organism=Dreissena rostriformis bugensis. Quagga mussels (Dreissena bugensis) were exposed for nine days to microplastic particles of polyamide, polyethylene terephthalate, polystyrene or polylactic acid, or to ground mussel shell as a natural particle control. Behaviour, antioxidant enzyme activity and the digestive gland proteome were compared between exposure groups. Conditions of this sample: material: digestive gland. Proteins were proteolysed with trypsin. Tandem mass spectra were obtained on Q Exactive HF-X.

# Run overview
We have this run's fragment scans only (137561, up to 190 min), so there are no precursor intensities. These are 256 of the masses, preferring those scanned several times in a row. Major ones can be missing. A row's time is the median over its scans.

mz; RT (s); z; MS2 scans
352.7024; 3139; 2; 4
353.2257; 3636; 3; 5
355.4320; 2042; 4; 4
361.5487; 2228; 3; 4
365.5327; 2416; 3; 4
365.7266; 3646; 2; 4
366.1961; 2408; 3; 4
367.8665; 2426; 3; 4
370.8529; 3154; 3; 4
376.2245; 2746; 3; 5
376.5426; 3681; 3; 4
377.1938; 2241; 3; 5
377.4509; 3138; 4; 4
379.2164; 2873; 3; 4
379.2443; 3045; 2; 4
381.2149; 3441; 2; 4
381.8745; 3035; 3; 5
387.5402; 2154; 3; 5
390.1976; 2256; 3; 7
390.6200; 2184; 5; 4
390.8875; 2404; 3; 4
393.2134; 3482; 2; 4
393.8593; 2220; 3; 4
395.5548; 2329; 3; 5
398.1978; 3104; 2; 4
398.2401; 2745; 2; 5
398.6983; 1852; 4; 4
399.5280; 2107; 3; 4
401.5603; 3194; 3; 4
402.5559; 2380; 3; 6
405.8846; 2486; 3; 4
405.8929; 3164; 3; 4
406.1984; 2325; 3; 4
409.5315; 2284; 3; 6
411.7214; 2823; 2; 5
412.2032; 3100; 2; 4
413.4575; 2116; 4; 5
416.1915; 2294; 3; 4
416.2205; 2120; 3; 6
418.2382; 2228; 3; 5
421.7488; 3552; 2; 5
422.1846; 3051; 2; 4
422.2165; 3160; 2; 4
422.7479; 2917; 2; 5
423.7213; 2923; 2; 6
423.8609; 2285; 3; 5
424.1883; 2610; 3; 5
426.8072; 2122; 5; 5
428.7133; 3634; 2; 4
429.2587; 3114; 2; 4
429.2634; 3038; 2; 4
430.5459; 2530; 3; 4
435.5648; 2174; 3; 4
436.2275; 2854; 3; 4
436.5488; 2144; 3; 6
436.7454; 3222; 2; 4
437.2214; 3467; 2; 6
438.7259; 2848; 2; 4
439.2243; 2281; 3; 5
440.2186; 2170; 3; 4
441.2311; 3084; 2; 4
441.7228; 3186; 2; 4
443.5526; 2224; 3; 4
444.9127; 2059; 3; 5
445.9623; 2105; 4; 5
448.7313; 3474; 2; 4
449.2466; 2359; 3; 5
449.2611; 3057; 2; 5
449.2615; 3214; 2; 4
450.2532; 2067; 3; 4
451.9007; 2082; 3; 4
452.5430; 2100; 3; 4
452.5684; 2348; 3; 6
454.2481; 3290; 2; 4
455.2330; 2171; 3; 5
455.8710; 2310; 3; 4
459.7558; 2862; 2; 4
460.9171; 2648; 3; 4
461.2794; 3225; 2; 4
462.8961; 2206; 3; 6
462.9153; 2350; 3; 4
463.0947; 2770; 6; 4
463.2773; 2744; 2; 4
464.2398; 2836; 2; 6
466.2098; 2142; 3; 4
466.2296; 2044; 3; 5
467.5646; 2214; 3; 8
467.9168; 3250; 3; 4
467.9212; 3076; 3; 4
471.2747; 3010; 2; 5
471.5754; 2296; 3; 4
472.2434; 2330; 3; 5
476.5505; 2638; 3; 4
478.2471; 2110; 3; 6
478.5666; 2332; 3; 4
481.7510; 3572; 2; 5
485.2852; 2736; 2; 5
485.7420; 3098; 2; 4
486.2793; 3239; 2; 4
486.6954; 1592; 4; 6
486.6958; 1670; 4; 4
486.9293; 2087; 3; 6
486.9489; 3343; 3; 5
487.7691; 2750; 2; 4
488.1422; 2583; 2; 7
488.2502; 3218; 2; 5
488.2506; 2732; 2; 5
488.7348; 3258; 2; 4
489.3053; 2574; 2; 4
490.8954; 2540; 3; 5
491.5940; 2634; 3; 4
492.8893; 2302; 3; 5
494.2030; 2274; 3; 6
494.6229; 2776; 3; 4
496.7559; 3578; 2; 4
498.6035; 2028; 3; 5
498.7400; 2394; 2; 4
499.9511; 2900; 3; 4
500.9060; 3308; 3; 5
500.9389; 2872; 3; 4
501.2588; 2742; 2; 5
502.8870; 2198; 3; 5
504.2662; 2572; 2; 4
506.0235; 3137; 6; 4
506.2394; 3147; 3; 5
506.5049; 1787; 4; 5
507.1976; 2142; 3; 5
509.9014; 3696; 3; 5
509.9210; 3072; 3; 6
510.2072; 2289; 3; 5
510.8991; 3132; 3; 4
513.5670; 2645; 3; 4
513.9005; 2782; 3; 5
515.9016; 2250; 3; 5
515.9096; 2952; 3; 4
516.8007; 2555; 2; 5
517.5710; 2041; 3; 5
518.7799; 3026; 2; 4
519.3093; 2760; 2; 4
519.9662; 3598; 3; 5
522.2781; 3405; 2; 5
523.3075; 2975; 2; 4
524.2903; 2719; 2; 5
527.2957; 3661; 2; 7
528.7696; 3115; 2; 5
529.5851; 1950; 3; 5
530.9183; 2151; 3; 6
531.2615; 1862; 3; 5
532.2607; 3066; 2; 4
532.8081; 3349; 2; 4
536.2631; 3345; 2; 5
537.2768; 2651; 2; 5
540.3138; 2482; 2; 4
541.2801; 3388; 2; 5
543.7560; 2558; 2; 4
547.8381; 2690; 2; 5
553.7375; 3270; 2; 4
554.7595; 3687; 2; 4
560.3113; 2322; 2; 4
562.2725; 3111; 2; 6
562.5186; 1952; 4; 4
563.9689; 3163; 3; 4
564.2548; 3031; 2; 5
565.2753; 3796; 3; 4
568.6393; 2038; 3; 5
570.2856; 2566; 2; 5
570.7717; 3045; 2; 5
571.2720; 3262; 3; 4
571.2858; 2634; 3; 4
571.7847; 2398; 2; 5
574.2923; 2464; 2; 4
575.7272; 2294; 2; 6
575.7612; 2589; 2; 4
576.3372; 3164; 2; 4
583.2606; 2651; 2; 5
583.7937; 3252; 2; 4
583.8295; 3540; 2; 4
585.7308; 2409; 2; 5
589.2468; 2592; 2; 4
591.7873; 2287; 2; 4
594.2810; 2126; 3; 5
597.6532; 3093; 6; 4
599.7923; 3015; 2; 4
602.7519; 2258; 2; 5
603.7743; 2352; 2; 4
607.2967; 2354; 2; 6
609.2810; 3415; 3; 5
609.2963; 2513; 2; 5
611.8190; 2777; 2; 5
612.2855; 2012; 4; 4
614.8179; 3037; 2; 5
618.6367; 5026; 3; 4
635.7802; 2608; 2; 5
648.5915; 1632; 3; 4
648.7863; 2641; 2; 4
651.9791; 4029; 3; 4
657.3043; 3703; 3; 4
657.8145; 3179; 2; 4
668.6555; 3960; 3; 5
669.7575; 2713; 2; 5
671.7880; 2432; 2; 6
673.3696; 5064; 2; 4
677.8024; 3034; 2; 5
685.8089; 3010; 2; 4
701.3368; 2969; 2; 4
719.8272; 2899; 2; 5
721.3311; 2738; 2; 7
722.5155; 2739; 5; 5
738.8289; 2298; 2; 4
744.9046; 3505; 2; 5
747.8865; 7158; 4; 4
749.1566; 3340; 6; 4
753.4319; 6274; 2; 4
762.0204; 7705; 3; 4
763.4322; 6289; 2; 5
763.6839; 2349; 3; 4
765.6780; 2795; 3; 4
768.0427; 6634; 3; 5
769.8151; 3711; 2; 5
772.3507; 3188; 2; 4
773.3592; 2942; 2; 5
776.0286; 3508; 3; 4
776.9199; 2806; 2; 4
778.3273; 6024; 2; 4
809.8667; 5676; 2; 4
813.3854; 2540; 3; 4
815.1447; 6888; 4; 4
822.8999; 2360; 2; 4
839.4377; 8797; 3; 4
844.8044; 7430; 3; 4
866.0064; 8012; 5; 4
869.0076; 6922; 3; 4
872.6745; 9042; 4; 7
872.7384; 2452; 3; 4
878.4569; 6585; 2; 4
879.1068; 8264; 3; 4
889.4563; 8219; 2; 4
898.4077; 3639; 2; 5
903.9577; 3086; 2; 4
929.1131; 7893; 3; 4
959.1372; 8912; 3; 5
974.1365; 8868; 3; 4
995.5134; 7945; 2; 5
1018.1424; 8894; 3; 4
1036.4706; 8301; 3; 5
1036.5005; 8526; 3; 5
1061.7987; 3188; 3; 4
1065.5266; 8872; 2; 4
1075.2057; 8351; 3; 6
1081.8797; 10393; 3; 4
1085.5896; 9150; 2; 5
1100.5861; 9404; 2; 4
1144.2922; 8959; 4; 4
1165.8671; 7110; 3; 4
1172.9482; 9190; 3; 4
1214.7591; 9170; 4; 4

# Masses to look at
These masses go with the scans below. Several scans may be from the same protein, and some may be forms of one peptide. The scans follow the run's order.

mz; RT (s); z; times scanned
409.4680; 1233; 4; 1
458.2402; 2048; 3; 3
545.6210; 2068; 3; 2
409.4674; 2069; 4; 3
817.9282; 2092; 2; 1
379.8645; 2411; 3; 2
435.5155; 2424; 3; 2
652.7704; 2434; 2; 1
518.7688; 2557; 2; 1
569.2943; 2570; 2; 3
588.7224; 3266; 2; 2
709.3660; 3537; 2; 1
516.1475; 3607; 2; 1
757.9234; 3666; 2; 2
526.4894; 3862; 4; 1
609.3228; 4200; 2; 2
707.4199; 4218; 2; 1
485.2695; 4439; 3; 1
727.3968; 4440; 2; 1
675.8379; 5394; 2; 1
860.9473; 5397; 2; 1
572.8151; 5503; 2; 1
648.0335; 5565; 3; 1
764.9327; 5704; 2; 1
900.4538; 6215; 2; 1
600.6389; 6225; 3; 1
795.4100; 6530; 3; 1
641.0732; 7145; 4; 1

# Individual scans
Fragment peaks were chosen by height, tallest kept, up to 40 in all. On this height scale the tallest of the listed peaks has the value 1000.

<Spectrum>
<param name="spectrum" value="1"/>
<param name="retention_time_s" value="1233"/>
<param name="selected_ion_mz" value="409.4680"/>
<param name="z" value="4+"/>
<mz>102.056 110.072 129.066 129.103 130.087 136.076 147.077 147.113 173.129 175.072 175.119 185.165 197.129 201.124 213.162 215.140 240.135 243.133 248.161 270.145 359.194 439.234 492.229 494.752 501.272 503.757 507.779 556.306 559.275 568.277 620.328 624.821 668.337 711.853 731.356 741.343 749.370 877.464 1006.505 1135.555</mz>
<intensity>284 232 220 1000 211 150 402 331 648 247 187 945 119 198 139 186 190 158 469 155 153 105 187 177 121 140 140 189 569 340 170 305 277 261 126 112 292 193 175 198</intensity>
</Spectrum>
Match: VISSIEEKEKDETK
Probability correct: 0.99
Ions assigned:
imm. E	102.056
y1-H2O	129.103
y1-NH3	130.087
internal-SS-CO	147.077
y1	147.113
internal-IS-CO	173.129
internal-SS	175.072
a2	185.165
internal-IS	201.124
b2	213.162
internal-IE-CO	215.140
internal-IE	243.133
y2	248.161
y3-H2O	359.194
y7^2+	439.234
y4	492.229
y8-H2O^2+	494.752
y8^2+	503.757
y9-H2O^2+	559.275
y9^2+	568.277
y5	620.328
y10^2+	624.821
y11^2+	668.337
y12^2+	711.853
y6-H2O	731.356
y6	749.370
y7	877.464
y8	1006.505
y9	1135.555

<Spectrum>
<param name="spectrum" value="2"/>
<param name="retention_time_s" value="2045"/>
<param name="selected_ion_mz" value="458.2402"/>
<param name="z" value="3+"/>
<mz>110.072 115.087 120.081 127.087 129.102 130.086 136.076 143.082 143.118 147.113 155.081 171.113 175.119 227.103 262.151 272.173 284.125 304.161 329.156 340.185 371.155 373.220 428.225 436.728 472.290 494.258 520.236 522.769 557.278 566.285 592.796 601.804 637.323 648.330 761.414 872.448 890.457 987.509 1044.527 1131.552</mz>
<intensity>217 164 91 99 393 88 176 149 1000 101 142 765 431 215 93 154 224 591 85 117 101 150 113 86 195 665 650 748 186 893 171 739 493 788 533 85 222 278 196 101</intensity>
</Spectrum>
Match: VAASGPELKSEER
Probability correct: 0.99
Ions assigned:
internal-AA-CO	115.087
internal-GP-CO	127.087
internal-AA	143.082
a2	143.118
internal-GP	155.081
b2	171.113
y1	175.119
internal-PE	227.103
internal-GPE	284.125
y2	304.161
internal-PEL	340.185
internal-SGPE	371.155
y7-H2O^2+	436.728
y8^2+	494.258
y4	520.236
y9^2+	522.769
y10-H2O^2+	557.278
y10^2+	566.285
y11-H2O^2+	592.796
y11^2+	601.804
y12^2+	637.323
y5	648.330
y6	761.414
y7-H2O	872.448
y7	890.457
y8	987.509
y9	1044.527

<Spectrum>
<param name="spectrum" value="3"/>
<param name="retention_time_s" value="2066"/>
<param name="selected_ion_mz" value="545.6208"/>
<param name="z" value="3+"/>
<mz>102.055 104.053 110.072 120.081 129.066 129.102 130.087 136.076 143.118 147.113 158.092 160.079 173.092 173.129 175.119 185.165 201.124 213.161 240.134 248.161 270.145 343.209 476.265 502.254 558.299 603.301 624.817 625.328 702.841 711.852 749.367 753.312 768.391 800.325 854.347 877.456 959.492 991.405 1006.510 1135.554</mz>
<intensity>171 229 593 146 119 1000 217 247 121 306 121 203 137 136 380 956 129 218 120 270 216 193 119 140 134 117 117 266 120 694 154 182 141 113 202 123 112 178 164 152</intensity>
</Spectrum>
Same neutral mass as scan 1, at another charge, but 14 min later. Shared peaks include scan 1's y1, y2, y6, y7, y8, y9, y10^2+ and y12^2+.
Match: VISSIEEKEKDETK
Probability correct: 0.99
Ions assigned:
imm. E	102.055
y1-H2O	129.102
y1-NH3	130.087
y1	147.113
a2	185.165
b2	213.161
y2	248.161
y5-NH3	603.301
y10^2+	624.817
y12-H2O^2+	702.841
y12^2+	711.852
y6	749.367
y13^2+	768.391
y7	877.456
y8	1006.510
y9	1135.554

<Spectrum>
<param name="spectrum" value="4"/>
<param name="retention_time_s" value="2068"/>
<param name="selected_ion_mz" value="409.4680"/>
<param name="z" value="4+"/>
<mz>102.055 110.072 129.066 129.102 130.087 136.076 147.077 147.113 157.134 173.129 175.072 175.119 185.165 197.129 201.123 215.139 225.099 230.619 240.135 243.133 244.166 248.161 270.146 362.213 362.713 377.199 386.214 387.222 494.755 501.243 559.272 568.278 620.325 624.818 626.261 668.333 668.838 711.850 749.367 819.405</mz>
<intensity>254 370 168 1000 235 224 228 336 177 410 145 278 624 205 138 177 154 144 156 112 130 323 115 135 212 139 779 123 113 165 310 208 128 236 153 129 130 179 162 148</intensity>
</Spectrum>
Same precursor as scan 1, but 14 min later. Recurring here: scan 1's y1, y2, y5, y6, y9^2+, y10^2+, y11^2+ and y12^2+.
Match: VISSIEEKEKDETK
Probability correct: 0.99
Ions assigned:
imm. E	102.055
y1-H2O	129.102
y1-NH3	130.087
y1	147.113
a2	185.165
y2	248.161
y3	377.199
b4	387.222
y8-H2O^2+	494.755
y9-H2O^2+	559.272
y9^2+	568.278
y5	620.325
y10^2+	624.818
y11^2+	668.333
y11^2+ isotope	668.838
y12^2+	711.850
y6	749.367

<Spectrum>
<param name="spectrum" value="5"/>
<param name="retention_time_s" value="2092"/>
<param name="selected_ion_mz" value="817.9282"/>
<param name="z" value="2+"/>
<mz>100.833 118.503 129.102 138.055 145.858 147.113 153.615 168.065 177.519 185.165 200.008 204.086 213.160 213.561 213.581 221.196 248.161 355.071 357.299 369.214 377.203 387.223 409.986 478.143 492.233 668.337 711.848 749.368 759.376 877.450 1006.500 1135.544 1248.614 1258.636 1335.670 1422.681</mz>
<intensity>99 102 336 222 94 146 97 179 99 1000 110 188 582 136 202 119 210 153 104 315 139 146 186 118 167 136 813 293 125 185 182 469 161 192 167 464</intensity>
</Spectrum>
The same neutral mass as scan 1, at another charge, but 14 min later. Shared peaks include scan 1's y2, y4, y6, y7, y8, y9, y11^2+ and y12^2+.
Match: VISSIEEKEKDETK
Probability correct: 0.99
Ions assigned:
y1-H2O	129.102
y1	147.113
a2	185.165
b2	213.160
y2	248.161
b4-H2O	369.214
y3	377.203
b4	387.223
y4	492.233
y11^2+	668.337
y12^2+	711.848
y6	749.368
y13-H2O^2+	759.376
y7	877.450
y8	1006.500
y9	1135.544
y10	1248.614
b11	1258.636
y11	1335.670
y12	1422.681

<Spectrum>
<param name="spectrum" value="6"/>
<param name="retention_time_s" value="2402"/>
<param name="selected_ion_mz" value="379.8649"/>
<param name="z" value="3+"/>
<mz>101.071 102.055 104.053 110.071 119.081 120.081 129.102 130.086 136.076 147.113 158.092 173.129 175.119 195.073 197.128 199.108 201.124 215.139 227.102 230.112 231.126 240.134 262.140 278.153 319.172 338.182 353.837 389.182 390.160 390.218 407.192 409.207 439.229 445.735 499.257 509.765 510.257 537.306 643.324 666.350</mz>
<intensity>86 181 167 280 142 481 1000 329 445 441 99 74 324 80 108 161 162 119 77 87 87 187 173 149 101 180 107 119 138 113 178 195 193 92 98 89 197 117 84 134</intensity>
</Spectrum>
Match: TQELEKFDK
Probability correct: 0.99
Ions assigned:
imm. Q	101.071
imm. E	102.055
imm. F	120.081
y1-H2O	129.102
y1-NH3	130.086
y1	147.113
b2	230.112
y2	262.140
y6^2+	390.218
y3	409.207
y7-H2O^2+	445.735
y8-H2O^2+	509.765
y8-NH3^2+	510.257
y4	537.306
y5	666.350

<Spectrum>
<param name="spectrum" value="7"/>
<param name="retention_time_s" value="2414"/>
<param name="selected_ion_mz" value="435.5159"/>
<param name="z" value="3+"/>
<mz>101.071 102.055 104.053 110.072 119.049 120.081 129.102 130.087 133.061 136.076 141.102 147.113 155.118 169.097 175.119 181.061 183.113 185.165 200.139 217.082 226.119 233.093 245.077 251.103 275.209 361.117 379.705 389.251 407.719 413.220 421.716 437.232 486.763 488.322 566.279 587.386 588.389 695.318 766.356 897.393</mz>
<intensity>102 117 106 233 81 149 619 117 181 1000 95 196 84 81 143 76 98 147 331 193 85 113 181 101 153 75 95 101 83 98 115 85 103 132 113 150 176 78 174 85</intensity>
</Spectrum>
Match: YDEMAEC(+57.02)MKK
Probability correct: 0.99
Ions assigned:
imm. E	102.055
imm. M	104.053
y1-H2O	129.102
y1-NH3	130.087
imm. Y	136.076
y1	147.113
a2	251.103
y2	275.209
internal-AEC(+57.02)	361.117
y4	566.279
y5	695.318
y6	766.356
y7	897.393

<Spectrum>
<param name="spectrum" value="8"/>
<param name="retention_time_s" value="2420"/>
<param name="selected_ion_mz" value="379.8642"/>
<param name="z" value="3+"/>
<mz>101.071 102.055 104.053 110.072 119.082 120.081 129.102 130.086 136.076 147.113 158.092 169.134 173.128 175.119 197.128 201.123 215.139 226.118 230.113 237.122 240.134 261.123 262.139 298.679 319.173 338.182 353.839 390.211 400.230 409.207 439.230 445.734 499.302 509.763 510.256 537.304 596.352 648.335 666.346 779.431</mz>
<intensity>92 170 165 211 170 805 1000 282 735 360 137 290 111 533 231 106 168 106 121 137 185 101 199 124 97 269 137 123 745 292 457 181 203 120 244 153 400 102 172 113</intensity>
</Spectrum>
Same precursor as scan 6 and at about the same time. Recurring here: scan 6's b2, y1, y2, y3, y4 and y5.
Match: TQELEKFDK
Probability correct: 0.99
Ions assigned:
imm. Q	101.071
imm. E	102.055
imm. F	120.081
y1-H2O	129.102
y1-NH3	130.086
y1	147.113
b2	230.113
y2	262.139
y3	409.207
y7-H2O^2+	445.734
y8-H2O^2+	509.763
y8-NH3^2+	510.256
y4	537.304
y5-H2O	648.335
y5	666.346
y6	779.431

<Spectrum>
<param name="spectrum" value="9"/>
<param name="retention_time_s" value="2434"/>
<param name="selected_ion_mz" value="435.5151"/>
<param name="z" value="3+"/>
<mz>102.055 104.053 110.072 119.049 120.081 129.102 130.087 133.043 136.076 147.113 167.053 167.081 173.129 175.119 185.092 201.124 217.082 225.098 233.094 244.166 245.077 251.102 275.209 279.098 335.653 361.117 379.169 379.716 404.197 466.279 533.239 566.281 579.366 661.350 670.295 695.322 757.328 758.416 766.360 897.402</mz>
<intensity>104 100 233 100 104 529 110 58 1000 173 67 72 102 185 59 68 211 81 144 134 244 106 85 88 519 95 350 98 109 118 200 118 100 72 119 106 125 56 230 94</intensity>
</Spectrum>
The same precursor as scan 7 and at about the same time. Shared peaks include that scan's y1, y2, y4, y5, y6 and y7.
Match: YDEMAEC(+57.02)MKK
Probability correct: 0.99
Ions assigned:
imm. E	102.055
imm. M	104.053
y1-H2O	129.102
y1-NH3	130.087
imm. C(cam)	133.043
imm. Y	136.076
y1	147.113
a2	251.102
y2	275.209
b2	279.098
internal-AEC(+57.02)	361.117
y4	566.281
y5	695.322
y6	766.360
y7	897.402

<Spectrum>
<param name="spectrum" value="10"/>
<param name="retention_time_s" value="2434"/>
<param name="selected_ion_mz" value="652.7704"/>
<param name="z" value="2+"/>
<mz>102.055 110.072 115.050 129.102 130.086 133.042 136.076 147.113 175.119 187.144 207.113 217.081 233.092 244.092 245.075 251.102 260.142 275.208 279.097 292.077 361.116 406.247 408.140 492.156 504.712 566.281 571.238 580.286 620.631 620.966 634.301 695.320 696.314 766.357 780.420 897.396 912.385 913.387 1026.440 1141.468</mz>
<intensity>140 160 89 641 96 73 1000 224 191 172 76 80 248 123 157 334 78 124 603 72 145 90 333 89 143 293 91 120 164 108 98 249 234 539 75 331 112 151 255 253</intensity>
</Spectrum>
The same neutral mass as scan 7, at another charge and at about the same time. Shared peaks include scan 7's y1, y2, y4, y5, y6 and y7.
Match: YDEMAEC(+57.02)MKK
Probability correct: 0.99
Ions assigned:
imm. E	102.055
y1-H2O	129.102
y1-NH3	130.086
imm. C(cam)	133.042
imm. Y	136.076
y1	147.113
internal-DE-CO	217.081
internal-DE	245.075
a2	251.102
internal-MK	260.142
y2	275.208
b2	279.097
internal-C(+57.02)M	292.077
internal-AEC(+57.02)	361.116
y3	406.247
b3	408.140
internal-MAEC(+57.02)	492.156
y4	566.281
y9^2+	571.238
y5	695.320
y6	766.357
y7	897.396
y8	1026.440
y9	1141.468

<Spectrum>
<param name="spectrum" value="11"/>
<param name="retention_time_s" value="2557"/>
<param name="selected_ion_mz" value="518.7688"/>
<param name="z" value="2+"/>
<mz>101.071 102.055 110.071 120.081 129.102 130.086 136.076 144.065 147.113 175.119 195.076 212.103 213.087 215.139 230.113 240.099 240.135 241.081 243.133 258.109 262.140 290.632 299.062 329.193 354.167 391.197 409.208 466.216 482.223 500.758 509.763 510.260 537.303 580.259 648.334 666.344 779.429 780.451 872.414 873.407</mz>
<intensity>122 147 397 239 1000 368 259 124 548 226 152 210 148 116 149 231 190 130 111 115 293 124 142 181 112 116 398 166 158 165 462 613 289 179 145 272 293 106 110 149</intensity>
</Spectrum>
Relative to scan 8, this peptide measures about 101.05 Da lighter. Shared peaks include that scan's y1, y2, y3, y4, y5 and y6.
Match: QELEKFDK
Probability correct: 0.99
Ions assigned:
a1	101.071
imm. E	102.055
imm. F	120.081
y1-H2O	129.102
y1-NH3	130.086
y1	147.113
internal-EL-CO	215.139
a2	230.113
b2-H2O	240.099
b2-NH3	241.081
internal-EL	243.133
b2	258.109
y2	262.140
b3-NH3	354.167
y3-H2O	391.197
y3	409.208
b4-H2O	482.223
precursor-H2O^2+	509.763
precursor-NH3^2+	510.260
y4	537.303
y5-H2O	648.334
y5	666.344
y6	779.429
b7-H2O	872.414

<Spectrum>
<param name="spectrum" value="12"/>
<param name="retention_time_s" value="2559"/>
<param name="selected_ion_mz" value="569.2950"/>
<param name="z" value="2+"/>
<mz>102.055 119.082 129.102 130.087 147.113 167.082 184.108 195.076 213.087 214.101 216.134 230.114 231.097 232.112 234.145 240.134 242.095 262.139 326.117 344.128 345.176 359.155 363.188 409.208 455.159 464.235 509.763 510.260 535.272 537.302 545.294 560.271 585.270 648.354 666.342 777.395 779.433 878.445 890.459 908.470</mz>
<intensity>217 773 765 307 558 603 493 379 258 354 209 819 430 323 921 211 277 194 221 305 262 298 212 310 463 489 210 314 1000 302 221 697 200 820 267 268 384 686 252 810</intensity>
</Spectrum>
Same neutral mass as scan 6, at another charge, but 3 min later. The peaks in common include scan 6's b2, y1, y2, y3, y4 and y5.
Match: TQELEKFDK
Probability correct: 0.99
Ions assigned:
imm. E	102.055
y1-H2O	129.102
y1-NH3	130.087
y1	147.113
b2-NH3	213.087
b2	230.114
y2	262.139
b3	359.155
y3	409.208
y8-H2O^2+	509.763
y8-NH3^2+	510.260
y4	537.302
y5	666.342
y6	779.433
y7-H2O	890.459
y7	908.470

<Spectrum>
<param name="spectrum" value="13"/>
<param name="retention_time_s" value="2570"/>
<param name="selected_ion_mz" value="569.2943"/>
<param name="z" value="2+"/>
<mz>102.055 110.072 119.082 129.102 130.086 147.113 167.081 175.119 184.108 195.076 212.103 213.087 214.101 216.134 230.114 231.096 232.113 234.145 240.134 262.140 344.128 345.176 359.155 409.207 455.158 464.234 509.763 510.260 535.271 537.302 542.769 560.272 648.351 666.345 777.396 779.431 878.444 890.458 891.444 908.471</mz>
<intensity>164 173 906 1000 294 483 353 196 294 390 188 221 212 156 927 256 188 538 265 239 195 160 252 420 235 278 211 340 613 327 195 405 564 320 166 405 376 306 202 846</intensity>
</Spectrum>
Same neutral mass as scan 6, in a different charge state, but 3 min later. Recurring here: scan 6's b2, y1, y2, y3, y4 and y5.
Match: TQELEKFDK
Probability correct: 0.99
Ions assigned:
imm. E	102.055
y1-H2O	129.102
y1-NH3	130.086
y1	147.113
b2-H2O	212.103
b2-NH3	213.087
b2	230.114
y2	262.140
b3	359.155
y3	409.207
y8-H2O^2+	509.763
y8-NH3^2+	510.260
y4	537.302
y5	666.345
y6	779.431
y7-H2O	890.458
y7-NH3	891.444
y7	908.471

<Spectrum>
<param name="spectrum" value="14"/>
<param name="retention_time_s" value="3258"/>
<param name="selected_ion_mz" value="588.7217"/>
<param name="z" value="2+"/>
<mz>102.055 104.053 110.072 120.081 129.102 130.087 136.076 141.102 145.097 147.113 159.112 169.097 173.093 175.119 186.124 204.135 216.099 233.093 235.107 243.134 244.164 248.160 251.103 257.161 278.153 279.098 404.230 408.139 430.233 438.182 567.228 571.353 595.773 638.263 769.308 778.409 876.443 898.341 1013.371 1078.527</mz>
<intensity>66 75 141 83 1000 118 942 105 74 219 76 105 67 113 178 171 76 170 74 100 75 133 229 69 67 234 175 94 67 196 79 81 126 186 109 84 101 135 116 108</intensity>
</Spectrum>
Relative to scan 9, this peptide measures about 128.09 Da lighter. The peaks in common include that scan's b2 and y1. Shifted by that mass: scan 9's y4 to 438.182 (y3 here), y5 to 567.228 (y4 here), y6 to 638.263 (y5 here), y7 to 769.308 (y6 here).
Match: YDEMAEC(+57.02)MK
Probability correct: 0.99
Ions assigned:
imm. E	102.055
imm. M	104.053
y1-H2O	129.102
y1-NH3	130.087
imm. Y	136.076
y1	147.113
a2	251.103
y2	278.153
b2	279.098
b3	408.139
y3	438.182
y4	567.228
y5	638.263
y6	769.308
y7	898.341
y8	1013.371

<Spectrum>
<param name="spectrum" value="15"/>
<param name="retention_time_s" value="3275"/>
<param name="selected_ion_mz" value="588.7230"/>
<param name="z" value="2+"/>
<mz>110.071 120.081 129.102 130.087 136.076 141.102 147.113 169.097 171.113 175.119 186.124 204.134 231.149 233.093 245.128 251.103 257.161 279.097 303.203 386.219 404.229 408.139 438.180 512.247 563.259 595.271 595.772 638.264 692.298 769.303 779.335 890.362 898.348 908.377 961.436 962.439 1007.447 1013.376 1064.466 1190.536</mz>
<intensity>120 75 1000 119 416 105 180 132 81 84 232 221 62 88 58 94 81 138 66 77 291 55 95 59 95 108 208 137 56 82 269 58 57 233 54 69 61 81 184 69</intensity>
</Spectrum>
The same precursor as scan 14 and at about the same time. The peaks in common include scan 14's b2, b3, y1, y3, y5, y6, y7 and y8.
Match: YDEMAEC(+57.02)MK
Probability correct: 0.99
Ions assigned:
y1-H2O	129.102
y1-NH3	130.087
imm. Y	136.076
y1	147.113
a2	251.103
b2	279.097
b3	408.139
y3	438.180
y5	638.264
y6	769.303
y7	898.348
y8	1013.376

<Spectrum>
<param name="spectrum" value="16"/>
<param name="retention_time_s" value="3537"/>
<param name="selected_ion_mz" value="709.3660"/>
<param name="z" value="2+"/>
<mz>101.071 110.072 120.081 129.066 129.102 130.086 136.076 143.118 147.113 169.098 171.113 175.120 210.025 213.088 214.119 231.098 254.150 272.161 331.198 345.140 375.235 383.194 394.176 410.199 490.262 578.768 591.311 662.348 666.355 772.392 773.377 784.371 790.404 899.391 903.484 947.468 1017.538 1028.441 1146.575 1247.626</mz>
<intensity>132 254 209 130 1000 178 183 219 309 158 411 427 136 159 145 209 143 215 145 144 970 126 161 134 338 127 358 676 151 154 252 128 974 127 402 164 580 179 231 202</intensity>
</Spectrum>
Match: VATENLQATN(+0.98)SIR
Probability correct: 0.99
Ions assigned:
imm. Q	101.071
a2	143.118
b2	171.113
y1	175.120
internal-TE-H2O	213.088
internal-TE	231.098
b3-H2O	254.150
b3	272.161
internal-TEN	345.140
y3	375.235
b4-H2O	383.194
y4	490.262
y5	591.311
y6	662.348
y7-H2O	772.392
y7-NH3	773.377
y7	790.404
y8	903.484
y9	1017.538
y10	1146.575
y11	1247.626

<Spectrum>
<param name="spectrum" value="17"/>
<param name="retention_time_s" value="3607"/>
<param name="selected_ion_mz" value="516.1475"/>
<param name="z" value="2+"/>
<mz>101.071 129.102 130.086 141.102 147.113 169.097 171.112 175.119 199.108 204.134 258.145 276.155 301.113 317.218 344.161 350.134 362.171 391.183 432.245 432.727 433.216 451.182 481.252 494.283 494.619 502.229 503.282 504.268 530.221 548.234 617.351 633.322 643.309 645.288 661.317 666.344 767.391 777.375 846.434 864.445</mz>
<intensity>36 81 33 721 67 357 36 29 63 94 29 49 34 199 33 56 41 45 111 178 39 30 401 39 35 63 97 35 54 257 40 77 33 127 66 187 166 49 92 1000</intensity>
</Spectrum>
Match: no confident match

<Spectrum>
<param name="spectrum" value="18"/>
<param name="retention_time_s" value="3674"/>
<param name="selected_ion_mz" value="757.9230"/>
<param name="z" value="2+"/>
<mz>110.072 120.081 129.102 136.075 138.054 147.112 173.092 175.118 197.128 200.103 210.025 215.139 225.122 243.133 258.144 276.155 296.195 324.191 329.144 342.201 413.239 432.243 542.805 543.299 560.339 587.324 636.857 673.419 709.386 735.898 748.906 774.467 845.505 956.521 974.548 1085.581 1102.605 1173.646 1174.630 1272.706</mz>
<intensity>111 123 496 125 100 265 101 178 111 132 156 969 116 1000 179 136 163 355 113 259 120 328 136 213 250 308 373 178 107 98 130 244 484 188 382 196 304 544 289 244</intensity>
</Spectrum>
Match: EIVAQEATLKGVEK
Probability correct: 0.99
Ions assigned:
y1-H2O	129.102
y1	147.112
internal-AT	173.092
internal-AQ	200.103
a2	215.139
b2-H2O	225.122
b2	243.133
y2-H2O	258.144
y2	276.155
b3-H2O	324.191
internal-AQE	329.144
b3	342.201
b4	413.239
y4	432.243
y10-H2O^2+	542.805
y10-NH3^2+	543.299
y5	560.339
y11^2+	587.324
y12^2+	636.857
y6	673.419
y7	774.467
y8	845.505
y9	974.548
y10-NH3	1085.581
y10	1102.605
y11	1173.646
y12	1272.706

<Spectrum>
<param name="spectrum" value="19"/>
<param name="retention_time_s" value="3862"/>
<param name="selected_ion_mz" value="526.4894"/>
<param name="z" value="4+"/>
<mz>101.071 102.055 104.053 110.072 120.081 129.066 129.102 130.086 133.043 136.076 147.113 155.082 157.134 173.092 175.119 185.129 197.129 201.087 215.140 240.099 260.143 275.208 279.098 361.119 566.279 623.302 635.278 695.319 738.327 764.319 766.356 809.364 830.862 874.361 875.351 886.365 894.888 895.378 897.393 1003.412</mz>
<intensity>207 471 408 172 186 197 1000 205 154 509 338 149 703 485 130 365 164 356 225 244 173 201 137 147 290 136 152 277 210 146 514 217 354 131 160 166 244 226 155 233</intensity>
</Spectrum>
Match: LAEQAERYDEMAEC(+57.02)MKK as its M+1 isotope
Probability correct: 0.99
Ions assigned:
imm. Q	101.071
imm. E	102.055
imm. M	104.053
y1-H2O	129.102
y1-NH3	130.086
imm. C(cam)	133.043
imm. Y	136.076
y1	147.113
a2	157.134
internal-AE-CO	173.092
b2	185.129
internal-AE	201.087
internal-MK	260.143
y2	275.208
internal-YD	279.098
internal-AEC(+57.02)	361.119
y4	566.279
y5	695.319
y6	766.356
y13^2+	830.862
y14-NH3^2+	886.365
y14^2+	894.888
y7	897.393

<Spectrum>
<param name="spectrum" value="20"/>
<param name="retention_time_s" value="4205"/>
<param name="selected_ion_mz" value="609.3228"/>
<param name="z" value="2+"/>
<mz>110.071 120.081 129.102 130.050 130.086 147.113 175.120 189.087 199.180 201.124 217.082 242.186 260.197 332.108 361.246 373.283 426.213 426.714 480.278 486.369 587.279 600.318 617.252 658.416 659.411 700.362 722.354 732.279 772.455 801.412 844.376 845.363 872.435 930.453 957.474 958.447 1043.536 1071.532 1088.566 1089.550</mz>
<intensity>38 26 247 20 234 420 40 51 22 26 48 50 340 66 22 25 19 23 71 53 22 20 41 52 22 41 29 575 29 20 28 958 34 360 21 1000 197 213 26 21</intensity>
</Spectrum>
Match: (+42.01)-SESRDDLIIK
Probability correct: 0.99
Ions assigned:
y1-H2O	129.102
b1	130.050
y1-NH3	130.086
y1	147.113
internal-ES-CO	189.087
internal-ES	217.082
y2-H2O	242.186
y2	260.197
y3	373.283
y8^2+	480.278
y4	486.369
precursor-H2O^2+	600.318
b5	617.252
b6	732.279
b7	845.363
a8	930.453
b8	958.447
a9	1043.536
b9	1071.532

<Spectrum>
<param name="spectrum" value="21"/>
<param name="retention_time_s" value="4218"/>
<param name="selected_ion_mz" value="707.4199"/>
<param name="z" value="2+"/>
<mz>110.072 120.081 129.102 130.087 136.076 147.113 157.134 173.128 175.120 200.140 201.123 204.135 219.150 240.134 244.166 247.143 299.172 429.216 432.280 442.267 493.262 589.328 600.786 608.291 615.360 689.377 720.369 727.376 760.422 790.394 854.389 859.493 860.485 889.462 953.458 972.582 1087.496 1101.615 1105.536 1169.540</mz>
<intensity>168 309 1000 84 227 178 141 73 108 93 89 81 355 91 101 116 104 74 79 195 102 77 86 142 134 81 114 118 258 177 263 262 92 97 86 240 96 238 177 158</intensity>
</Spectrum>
Match: ALKEIVAQEATLK
Probability correct: 0.99
Ions assigned:
y1-H2O	129.102
y1-NH3	130.087
y1	147.113
a2	157.134
internal-VAQ	299.172
y4	432.280
b4	442.267
y11^2+	615.360
y6	689.377
y7	760.422
y8	859.493
y9	972.582
y10	1101.615

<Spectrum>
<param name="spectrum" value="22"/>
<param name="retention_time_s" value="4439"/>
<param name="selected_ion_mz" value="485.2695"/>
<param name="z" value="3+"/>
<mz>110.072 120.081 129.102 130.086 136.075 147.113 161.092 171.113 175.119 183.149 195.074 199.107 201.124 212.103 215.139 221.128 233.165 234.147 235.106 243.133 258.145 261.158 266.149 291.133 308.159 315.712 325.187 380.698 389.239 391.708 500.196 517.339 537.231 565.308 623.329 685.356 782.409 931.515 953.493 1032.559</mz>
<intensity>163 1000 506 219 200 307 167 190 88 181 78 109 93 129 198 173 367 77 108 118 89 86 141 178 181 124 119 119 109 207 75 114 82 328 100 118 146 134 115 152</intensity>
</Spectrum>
Match: NPLPTADDIKLEK
Probability correct: 0.99
Ions assigned:
y1-H2O	129.102
y1-NH3	130.086
y1	147.113
b2-NH3	195.074
b2	212.103
y2-H2O	258.145
b3-NH3	308.159
y5^2+	315.712
b3	325.187
y3	389.239
internal-PTADD	500.196
y4	517.339
y10^2+	565.308
y8	931.515
y9	1032.559

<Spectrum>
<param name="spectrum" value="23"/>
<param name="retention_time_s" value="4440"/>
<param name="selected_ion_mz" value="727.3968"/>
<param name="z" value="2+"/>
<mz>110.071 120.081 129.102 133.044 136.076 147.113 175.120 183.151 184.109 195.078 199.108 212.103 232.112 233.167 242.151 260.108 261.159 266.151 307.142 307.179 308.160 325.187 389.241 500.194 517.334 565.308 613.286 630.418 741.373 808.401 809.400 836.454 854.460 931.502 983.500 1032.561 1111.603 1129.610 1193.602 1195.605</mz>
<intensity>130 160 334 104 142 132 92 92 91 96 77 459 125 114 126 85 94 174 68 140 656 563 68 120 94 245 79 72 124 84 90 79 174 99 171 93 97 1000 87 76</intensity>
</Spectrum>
The same neutral mass as scan 22, at another charge and at about the same time. The peaks in common include scan 22's b2, b3, y1, y3, y4, y8, y9 and y10^2+.
Match: NPLPTADDIKLEK
Probability correct: 0.99
Ions assigned:
y1-H2O	129.102
y1	147.113
a2	184.109
b2-NH3	195.078
internal-PT	199.108
b2	212.103
b3-H2O	307.179
b3-NH3	308.160
b3	325.187
y3	389.241
y4	517.334
y10^2+	565.308
internal-PTADDI	613.286
y5	630.418
y8	931.502
y9	1032.561
y10-H2O	1111.603
y10	1129.610

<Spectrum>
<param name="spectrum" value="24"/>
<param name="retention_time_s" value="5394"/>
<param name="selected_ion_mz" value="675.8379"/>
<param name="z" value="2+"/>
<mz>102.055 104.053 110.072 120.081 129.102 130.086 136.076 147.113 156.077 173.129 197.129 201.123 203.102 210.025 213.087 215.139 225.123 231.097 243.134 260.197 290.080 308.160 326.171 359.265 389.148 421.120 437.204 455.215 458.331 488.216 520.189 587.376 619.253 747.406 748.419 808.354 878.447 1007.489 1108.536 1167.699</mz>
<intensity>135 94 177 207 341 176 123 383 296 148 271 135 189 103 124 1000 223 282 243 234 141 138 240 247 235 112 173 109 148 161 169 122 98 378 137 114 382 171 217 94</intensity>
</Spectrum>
Match: ELTEMC(+57.02)EVVIK
Probability correct: 0.99
Ions assigned:
a1	102.055
imm. M	104.053
y1-H2O	129.102
y1-NH3	130.086
y1	147.113
internal-TE-CO	203.102
internal-TE-H2O	213.087
a2	215.139
b2-H2O	225.123
internal-TE	231.097
b2	243.134
y2	260.197
internal-C(+57.02)E	290.080
b3-H2O	326.171
y3	359.265
internal-C(+57.02)EV	389.148
internal-EMC(+57.02)	421.120
b4-H2O	455.215
y4	458.331
internal-C(+57.02)EVV	488.216
internal-MC(+57.02)EV	520.189
y5	587.376
y6	747.406
y7	878.447
y8	1007.489
y9	1108.536

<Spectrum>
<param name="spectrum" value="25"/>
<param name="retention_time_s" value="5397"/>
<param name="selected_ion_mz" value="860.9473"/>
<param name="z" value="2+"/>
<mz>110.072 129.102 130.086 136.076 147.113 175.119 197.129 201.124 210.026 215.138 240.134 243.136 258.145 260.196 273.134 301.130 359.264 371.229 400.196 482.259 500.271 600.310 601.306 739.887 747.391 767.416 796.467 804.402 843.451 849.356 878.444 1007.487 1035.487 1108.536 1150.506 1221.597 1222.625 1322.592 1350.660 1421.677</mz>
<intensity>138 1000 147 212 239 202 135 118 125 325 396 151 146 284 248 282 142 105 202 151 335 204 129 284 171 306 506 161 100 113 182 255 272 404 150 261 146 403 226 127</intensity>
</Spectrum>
Compared with scan 24, this peptide measures about 370.22 Da heavier. The peaks in common include scan 24's y1, y2, y3, y7, y8 and y9.
Match: IEKELTEMC(+57.02)EVVIK
Probability correct: 0.99
Ions assigned:
y1-H2O	129.102
y1-NH3	130.086
y1	147.113
a2	215.138
b2	243.136
y2	260.196
y3	359.264
b3	371.229
b4-H2O	482.259
b4	500.271
y12^2+	739.887
y13^2+	804.402
b7	843.451
y7	878.444
y8	1007.487
y9	1108.536
y11	1350.660

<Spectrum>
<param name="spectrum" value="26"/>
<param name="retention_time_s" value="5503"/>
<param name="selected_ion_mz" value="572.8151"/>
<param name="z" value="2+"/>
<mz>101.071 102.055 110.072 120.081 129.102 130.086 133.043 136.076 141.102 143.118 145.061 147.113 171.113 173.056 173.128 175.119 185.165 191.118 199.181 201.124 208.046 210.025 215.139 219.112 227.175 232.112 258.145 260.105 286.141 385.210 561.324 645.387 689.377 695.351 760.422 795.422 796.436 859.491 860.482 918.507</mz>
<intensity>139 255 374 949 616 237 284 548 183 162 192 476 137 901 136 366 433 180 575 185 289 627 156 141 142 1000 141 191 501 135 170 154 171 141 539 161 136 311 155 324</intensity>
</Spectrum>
Relative to scan 21, the neutral mass is about 269.21 Da lighter. Shared peaks include that scan's y1, y6, y7 and y8. Moved by the same mass: that scan's b4 to 173.056 (b1 here).
Match: (+43.01)-EIVAQEATLK
Probability correct: 0.90
Ions assigned:
imm. Q	101.071
imm. E	102.055
y1-H2O	129.102
y1-NH3	130.086
a1	145.061
y1	147.113
b1	173.056
a2	258.145
b2	286.141
b3	385.210
y5	561.324
y6	689.377
y7	760.422
y8	859.491

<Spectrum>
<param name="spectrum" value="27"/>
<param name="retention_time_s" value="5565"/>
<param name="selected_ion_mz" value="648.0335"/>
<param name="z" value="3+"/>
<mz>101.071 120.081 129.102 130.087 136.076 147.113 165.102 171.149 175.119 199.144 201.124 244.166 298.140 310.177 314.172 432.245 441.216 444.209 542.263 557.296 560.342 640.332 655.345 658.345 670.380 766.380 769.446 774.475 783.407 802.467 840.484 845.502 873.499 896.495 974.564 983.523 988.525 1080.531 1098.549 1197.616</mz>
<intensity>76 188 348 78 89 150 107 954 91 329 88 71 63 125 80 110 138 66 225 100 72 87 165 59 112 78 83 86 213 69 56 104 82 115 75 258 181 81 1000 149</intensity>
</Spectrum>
Against scan 18, the neutral mass is about 427.25 Da heavier. Recurring here: that scan's y1, y4, y5, y7, y8 and y9. Shifted by that mass: scan 18's b2 to 670.380 (b6 here), b3 to 769.446 (b7 here), b4 to 840.484 (b8 here).
Match: DALKEIVAQEATLKGVEK
Probability correct: 0.99
Ions assigned:
imm. Q	101.071
y1-H2O	129.102
y1-NH3	130.087
y1	147.113
y4	432.245
b5	557.296
y5	560.342
b6	670.380
b7	769.446
y7	774.475
b8	840.484
y8	845.502
y9	974.564
Probably mixed in: VVDSLQLTMYK/2 at m/z 648.85, with b2 199.144, y2 310.177, b3 314.172, y3 441.216, y4 542.263, y6 783.407, y7 896.495, y8 983.523, y9 1098.549, y10 1197.616

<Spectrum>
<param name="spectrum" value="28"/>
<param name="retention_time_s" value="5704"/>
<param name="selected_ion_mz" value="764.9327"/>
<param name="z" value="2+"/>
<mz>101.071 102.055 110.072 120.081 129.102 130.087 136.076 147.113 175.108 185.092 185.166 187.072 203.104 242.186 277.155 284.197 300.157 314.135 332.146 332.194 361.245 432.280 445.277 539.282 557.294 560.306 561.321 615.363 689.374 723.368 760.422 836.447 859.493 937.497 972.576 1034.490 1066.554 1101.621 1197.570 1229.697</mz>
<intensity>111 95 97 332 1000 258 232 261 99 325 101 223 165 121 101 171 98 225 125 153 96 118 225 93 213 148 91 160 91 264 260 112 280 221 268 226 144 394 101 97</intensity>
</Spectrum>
Against scan 21, the neutral mass is about 115.03 Da heavier. The peaks in common include scan 21's y1, y4, y6, y7, y8, y9, y10 and y11^2+. Shifted by that mass: that scan's b4 to 557.294 (b5 here).
Match: DALKEIVAQEATLK
Probability correct: 0.99
Ions assigned:
imm. Q	101.071
imm. E	102.055
y1-H2O	129.102
y1-NH3	130.087
y1	147.113
b2	187.072
y2-H2O	242.186
internal-IVA	284.197
b3	300.157
y3	361.245
y4	432.280
b5-H2O	539.282
b5	557.294
y5	561.321
y11^2+	615.363
y6	689.374
y7	760.422
y8	859.493
y9	972.576
y10	1101.621
y11	1229.697
Probably mixed in: TTEMETIYDLGQK/2 at m/z 764.87, with b2 203.104, b3 332.146, y3 332.194, y4 445.277, y5 560.306, y6 723.368, y7 836.447, y8 937.497

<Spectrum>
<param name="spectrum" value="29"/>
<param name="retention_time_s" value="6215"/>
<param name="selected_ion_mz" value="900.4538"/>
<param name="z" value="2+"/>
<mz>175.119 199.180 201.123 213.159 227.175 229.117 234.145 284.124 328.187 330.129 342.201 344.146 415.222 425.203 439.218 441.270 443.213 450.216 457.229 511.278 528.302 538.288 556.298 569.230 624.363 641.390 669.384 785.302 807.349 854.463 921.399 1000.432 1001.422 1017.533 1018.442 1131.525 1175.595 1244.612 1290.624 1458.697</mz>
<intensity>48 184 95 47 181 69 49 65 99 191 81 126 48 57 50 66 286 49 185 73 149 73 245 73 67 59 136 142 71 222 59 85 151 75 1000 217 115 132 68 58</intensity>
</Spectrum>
Match: LLDDVLLPNNNETDSK
Probability correct: 0.99
Ions assigned:
a2	199.180
internal-LD-CO	201.123
internal-VL	213.159
b2	227.175
internal-LD	229.117
y2	234.145
internal-DVL	328.187
internal-DDV	330.129
b3	342.201
internal-LDD	344.146
b4-H2O	439.218
internal-DVLL	441.270
internal-LDDV	443.213
y4	450.216
b4	457.229
a5	528.302
b5-H2O	538.288
b5	556.298
internal-PNNNE	569.230
a6	641.390
b6	669.384
y7	807.349
y8	921.399
y9-H2O	1000.432
y9-NH3	1001.422
y9	1018.442
y10	1131.525
y11	1244.612
y13	1458.697

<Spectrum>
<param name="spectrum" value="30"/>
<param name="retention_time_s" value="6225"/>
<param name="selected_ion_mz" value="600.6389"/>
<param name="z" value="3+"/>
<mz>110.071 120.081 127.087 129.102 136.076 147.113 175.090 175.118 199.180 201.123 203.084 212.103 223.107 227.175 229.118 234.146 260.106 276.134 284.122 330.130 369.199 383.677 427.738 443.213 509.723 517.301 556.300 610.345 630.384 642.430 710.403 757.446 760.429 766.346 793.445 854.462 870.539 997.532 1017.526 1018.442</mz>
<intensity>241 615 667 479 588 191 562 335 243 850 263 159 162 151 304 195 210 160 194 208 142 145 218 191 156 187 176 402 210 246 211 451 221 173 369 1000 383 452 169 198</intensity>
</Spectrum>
The same neutral mass as scan 29, at another charge and at about the same time. Shared peaks include scan 29's b2, b5, y2 and y9.
Match: LLDDVLLPNNNETDSK
Probability correct: 0.90
Ions assigned:
y1-H2O	129.102
y1	147.113
y3^2+	175.090
a2	199.180
b2	227.175
y2	234.146
y9^2+	509.723
b5	556.300
y9	1018.442

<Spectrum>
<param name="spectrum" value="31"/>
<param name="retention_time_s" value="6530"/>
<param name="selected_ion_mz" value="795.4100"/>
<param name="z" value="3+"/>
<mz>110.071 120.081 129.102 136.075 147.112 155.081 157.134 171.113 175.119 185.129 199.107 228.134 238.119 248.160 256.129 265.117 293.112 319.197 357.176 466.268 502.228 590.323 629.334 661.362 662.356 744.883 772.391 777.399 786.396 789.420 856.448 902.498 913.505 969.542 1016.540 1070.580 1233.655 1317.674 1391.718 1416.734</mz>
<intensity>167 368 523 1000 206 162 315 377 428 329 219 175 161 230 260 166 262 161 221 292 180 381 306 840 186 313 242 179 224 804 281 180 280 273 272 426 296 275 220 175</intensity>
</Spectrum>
Match: IAYEEAYKVATENLQATNSIR
Probability correct: 0.90
Ions assigned:
imm. Y	136.075
a2	157.134
internal-VA	171.113
y1	175.119
b2	185.129
internal-NL	228.134
internal-YE-CO	265.117
internal-YE	293.112
y5	590.323
y6	661.362
y7-NH3	772.391
y7	789.420
y8	902.498
y9	1016.540
y12	1317.674
y13	1416.734
Probably mixed in: TPGTYTIQVYFATK/2 at m/z 795.42, with y1 147.112, b2 199.107, y2 248.160, b3 256.129, y3 319.197, b4 357.176, y4 466.268, y8 969.542, y9 1070.580, y10 1233.655, y12 1391.718

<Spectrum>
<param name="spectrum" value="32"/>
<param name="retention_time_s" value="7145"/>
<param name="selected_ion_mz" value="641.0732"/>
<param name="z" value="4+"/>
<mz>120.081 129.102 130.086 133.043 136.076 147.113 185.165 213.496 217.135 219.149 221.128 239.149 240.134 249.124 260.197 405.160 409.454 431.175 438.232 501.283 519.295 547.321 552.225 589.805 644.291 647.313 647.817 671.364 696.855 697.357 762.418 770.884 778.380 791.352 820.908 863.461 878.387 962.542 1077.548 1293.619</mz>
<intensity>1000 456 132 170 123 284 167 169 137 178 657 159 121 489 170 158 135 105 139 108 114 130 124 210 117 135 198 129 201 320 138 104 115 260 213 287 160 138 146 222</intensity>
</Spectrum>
Match: no peptide assigned

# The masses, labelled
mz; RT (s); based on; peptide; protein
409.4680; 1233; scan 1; VISSIEEKEKDETK; 14-3-3 domain-containing protein (A0A9D4C8W1)
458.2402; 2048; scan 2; VAASGPELKSEER; 14-3-3 domain-containing protein (A0A9D4C8W1)
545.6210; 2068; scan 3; VISSIEEKEKDETK; 14-3-3 domain-containing protein (A0A9D4C8W1)
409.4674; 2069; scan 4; VISSIEEKEKDETK; 14-3-3 domain-containing protein (A0A9D4C8W1)
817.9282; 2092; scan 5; VISSIEEKEKDETK; 14-3-3 domain-containing protein (A0A9D4C8W1)
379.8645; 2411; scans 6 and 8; TQELEKFDK; Thymosin beta (A0A9D4KH13)
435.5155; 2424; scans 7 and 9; YDEMAEC(+57.02)MKK; 14-3-3 domain-containing protein (A0A9D4C8W1)
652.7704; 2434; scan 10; YDEMAEC(+57.02)MKK; 14-3-3 domain-containing protein (A0A9D4C8W1)
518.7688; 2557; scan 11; QELEKFDK; Thymosin beta (A0A9D4KH13)
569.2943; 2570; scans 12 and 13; TQELEKFDK; Thymosin beta (A0A9D4KH13)
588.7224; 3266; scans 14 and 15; YDEMAEC(+57.02)MK; 14-3-3 domain-containing protein (A0A9D4C8W1)
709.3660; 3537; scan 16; VATENLQATN(+0.98)SIR; 14-3-3 domain-containing protein (A0A9D4C8W1)
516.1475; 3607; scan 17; unknown; -
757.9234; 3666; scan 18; EIVAQEATLKGVEK; Thymosin beta (A0A9D4KH13)
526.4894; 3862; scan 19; LAEQAERYDEMAEC(+57.02)MKK as its M+1 isotope; 14-3-3 domain-containing protein (A0A9D4C8W1)
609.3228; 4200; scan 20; (+42.01)-SESRDDLIIK; 14-3-3 domain-containing protein (A0A9D4C8W1)
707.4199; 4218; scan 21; ALKEIVAQEATLK; Thymosin beta (A0A9D4KH13)
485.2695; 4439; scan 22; NPLPTADDIKLEK; Thymosin beta (A0A9D4KH13)
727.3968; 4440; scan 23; NPLPTADDIKLEK; Thymosin beta (A0A9D4KH13)
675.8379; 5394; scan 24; ELTEMC(+57.02)EVVIK; 14-3-3 domain-containing protein (A0A9D4C8W1)
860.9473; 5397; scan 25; IEKELTEMC(+57.02)EVVIK; 14-3-3 domain-containing protein (A0A9D4C8W1)
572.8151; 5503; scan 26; (+43.01)-EIVAQEATLK; Thymosin beta (A0A9D4KH13)
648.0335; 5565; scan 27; DALKEIVAQEATLKGVEK; Thymosin beta (A0A9D4KH13)
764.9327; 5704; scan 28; DALKEIVAQEATLK; Thymosin beta (A0A9D4KH13)
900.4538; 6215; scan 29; LLDDVLLPNNNETDSK; 14-3-3 domain-containing protein (A0A9D4C8W1)
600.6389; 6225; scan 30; LLDDVLLPNNNETDSK; 14-3-3 domain-containing protein (A0A9D4C8W1)
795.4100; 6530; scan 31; IAYEEAYKVATENLQATNSIR; 14-3-3 domain-containing protein (A0A9D4C8W1)
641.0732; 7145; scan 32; unknown; -

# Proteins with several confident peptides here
- Scans 1, 2, 3, 4, 5, 7, 9, 10, 14, 15, 16, 19, 20, 24, 25, 29, 30 and 31: 11 peptides of 14-3-3 domain-containing protein (DPMN_062437, A0A9D4C8W1, Dreissena polymorpha). These scans cover residues 2-11, 14-43, 63-76, 87-116 and 146-166 of its 237 residues.
- Scans 6, 8, 11, 12, 13, 18, 21, 22, 23, 26, 27 and 28: 8 peptides of Thymosin beta (DPMN_113171, A0A9D4KH13, Dreissena polymorpha). These scans cover residues 76-84, 134-151 and 166-178 of its 182 residues.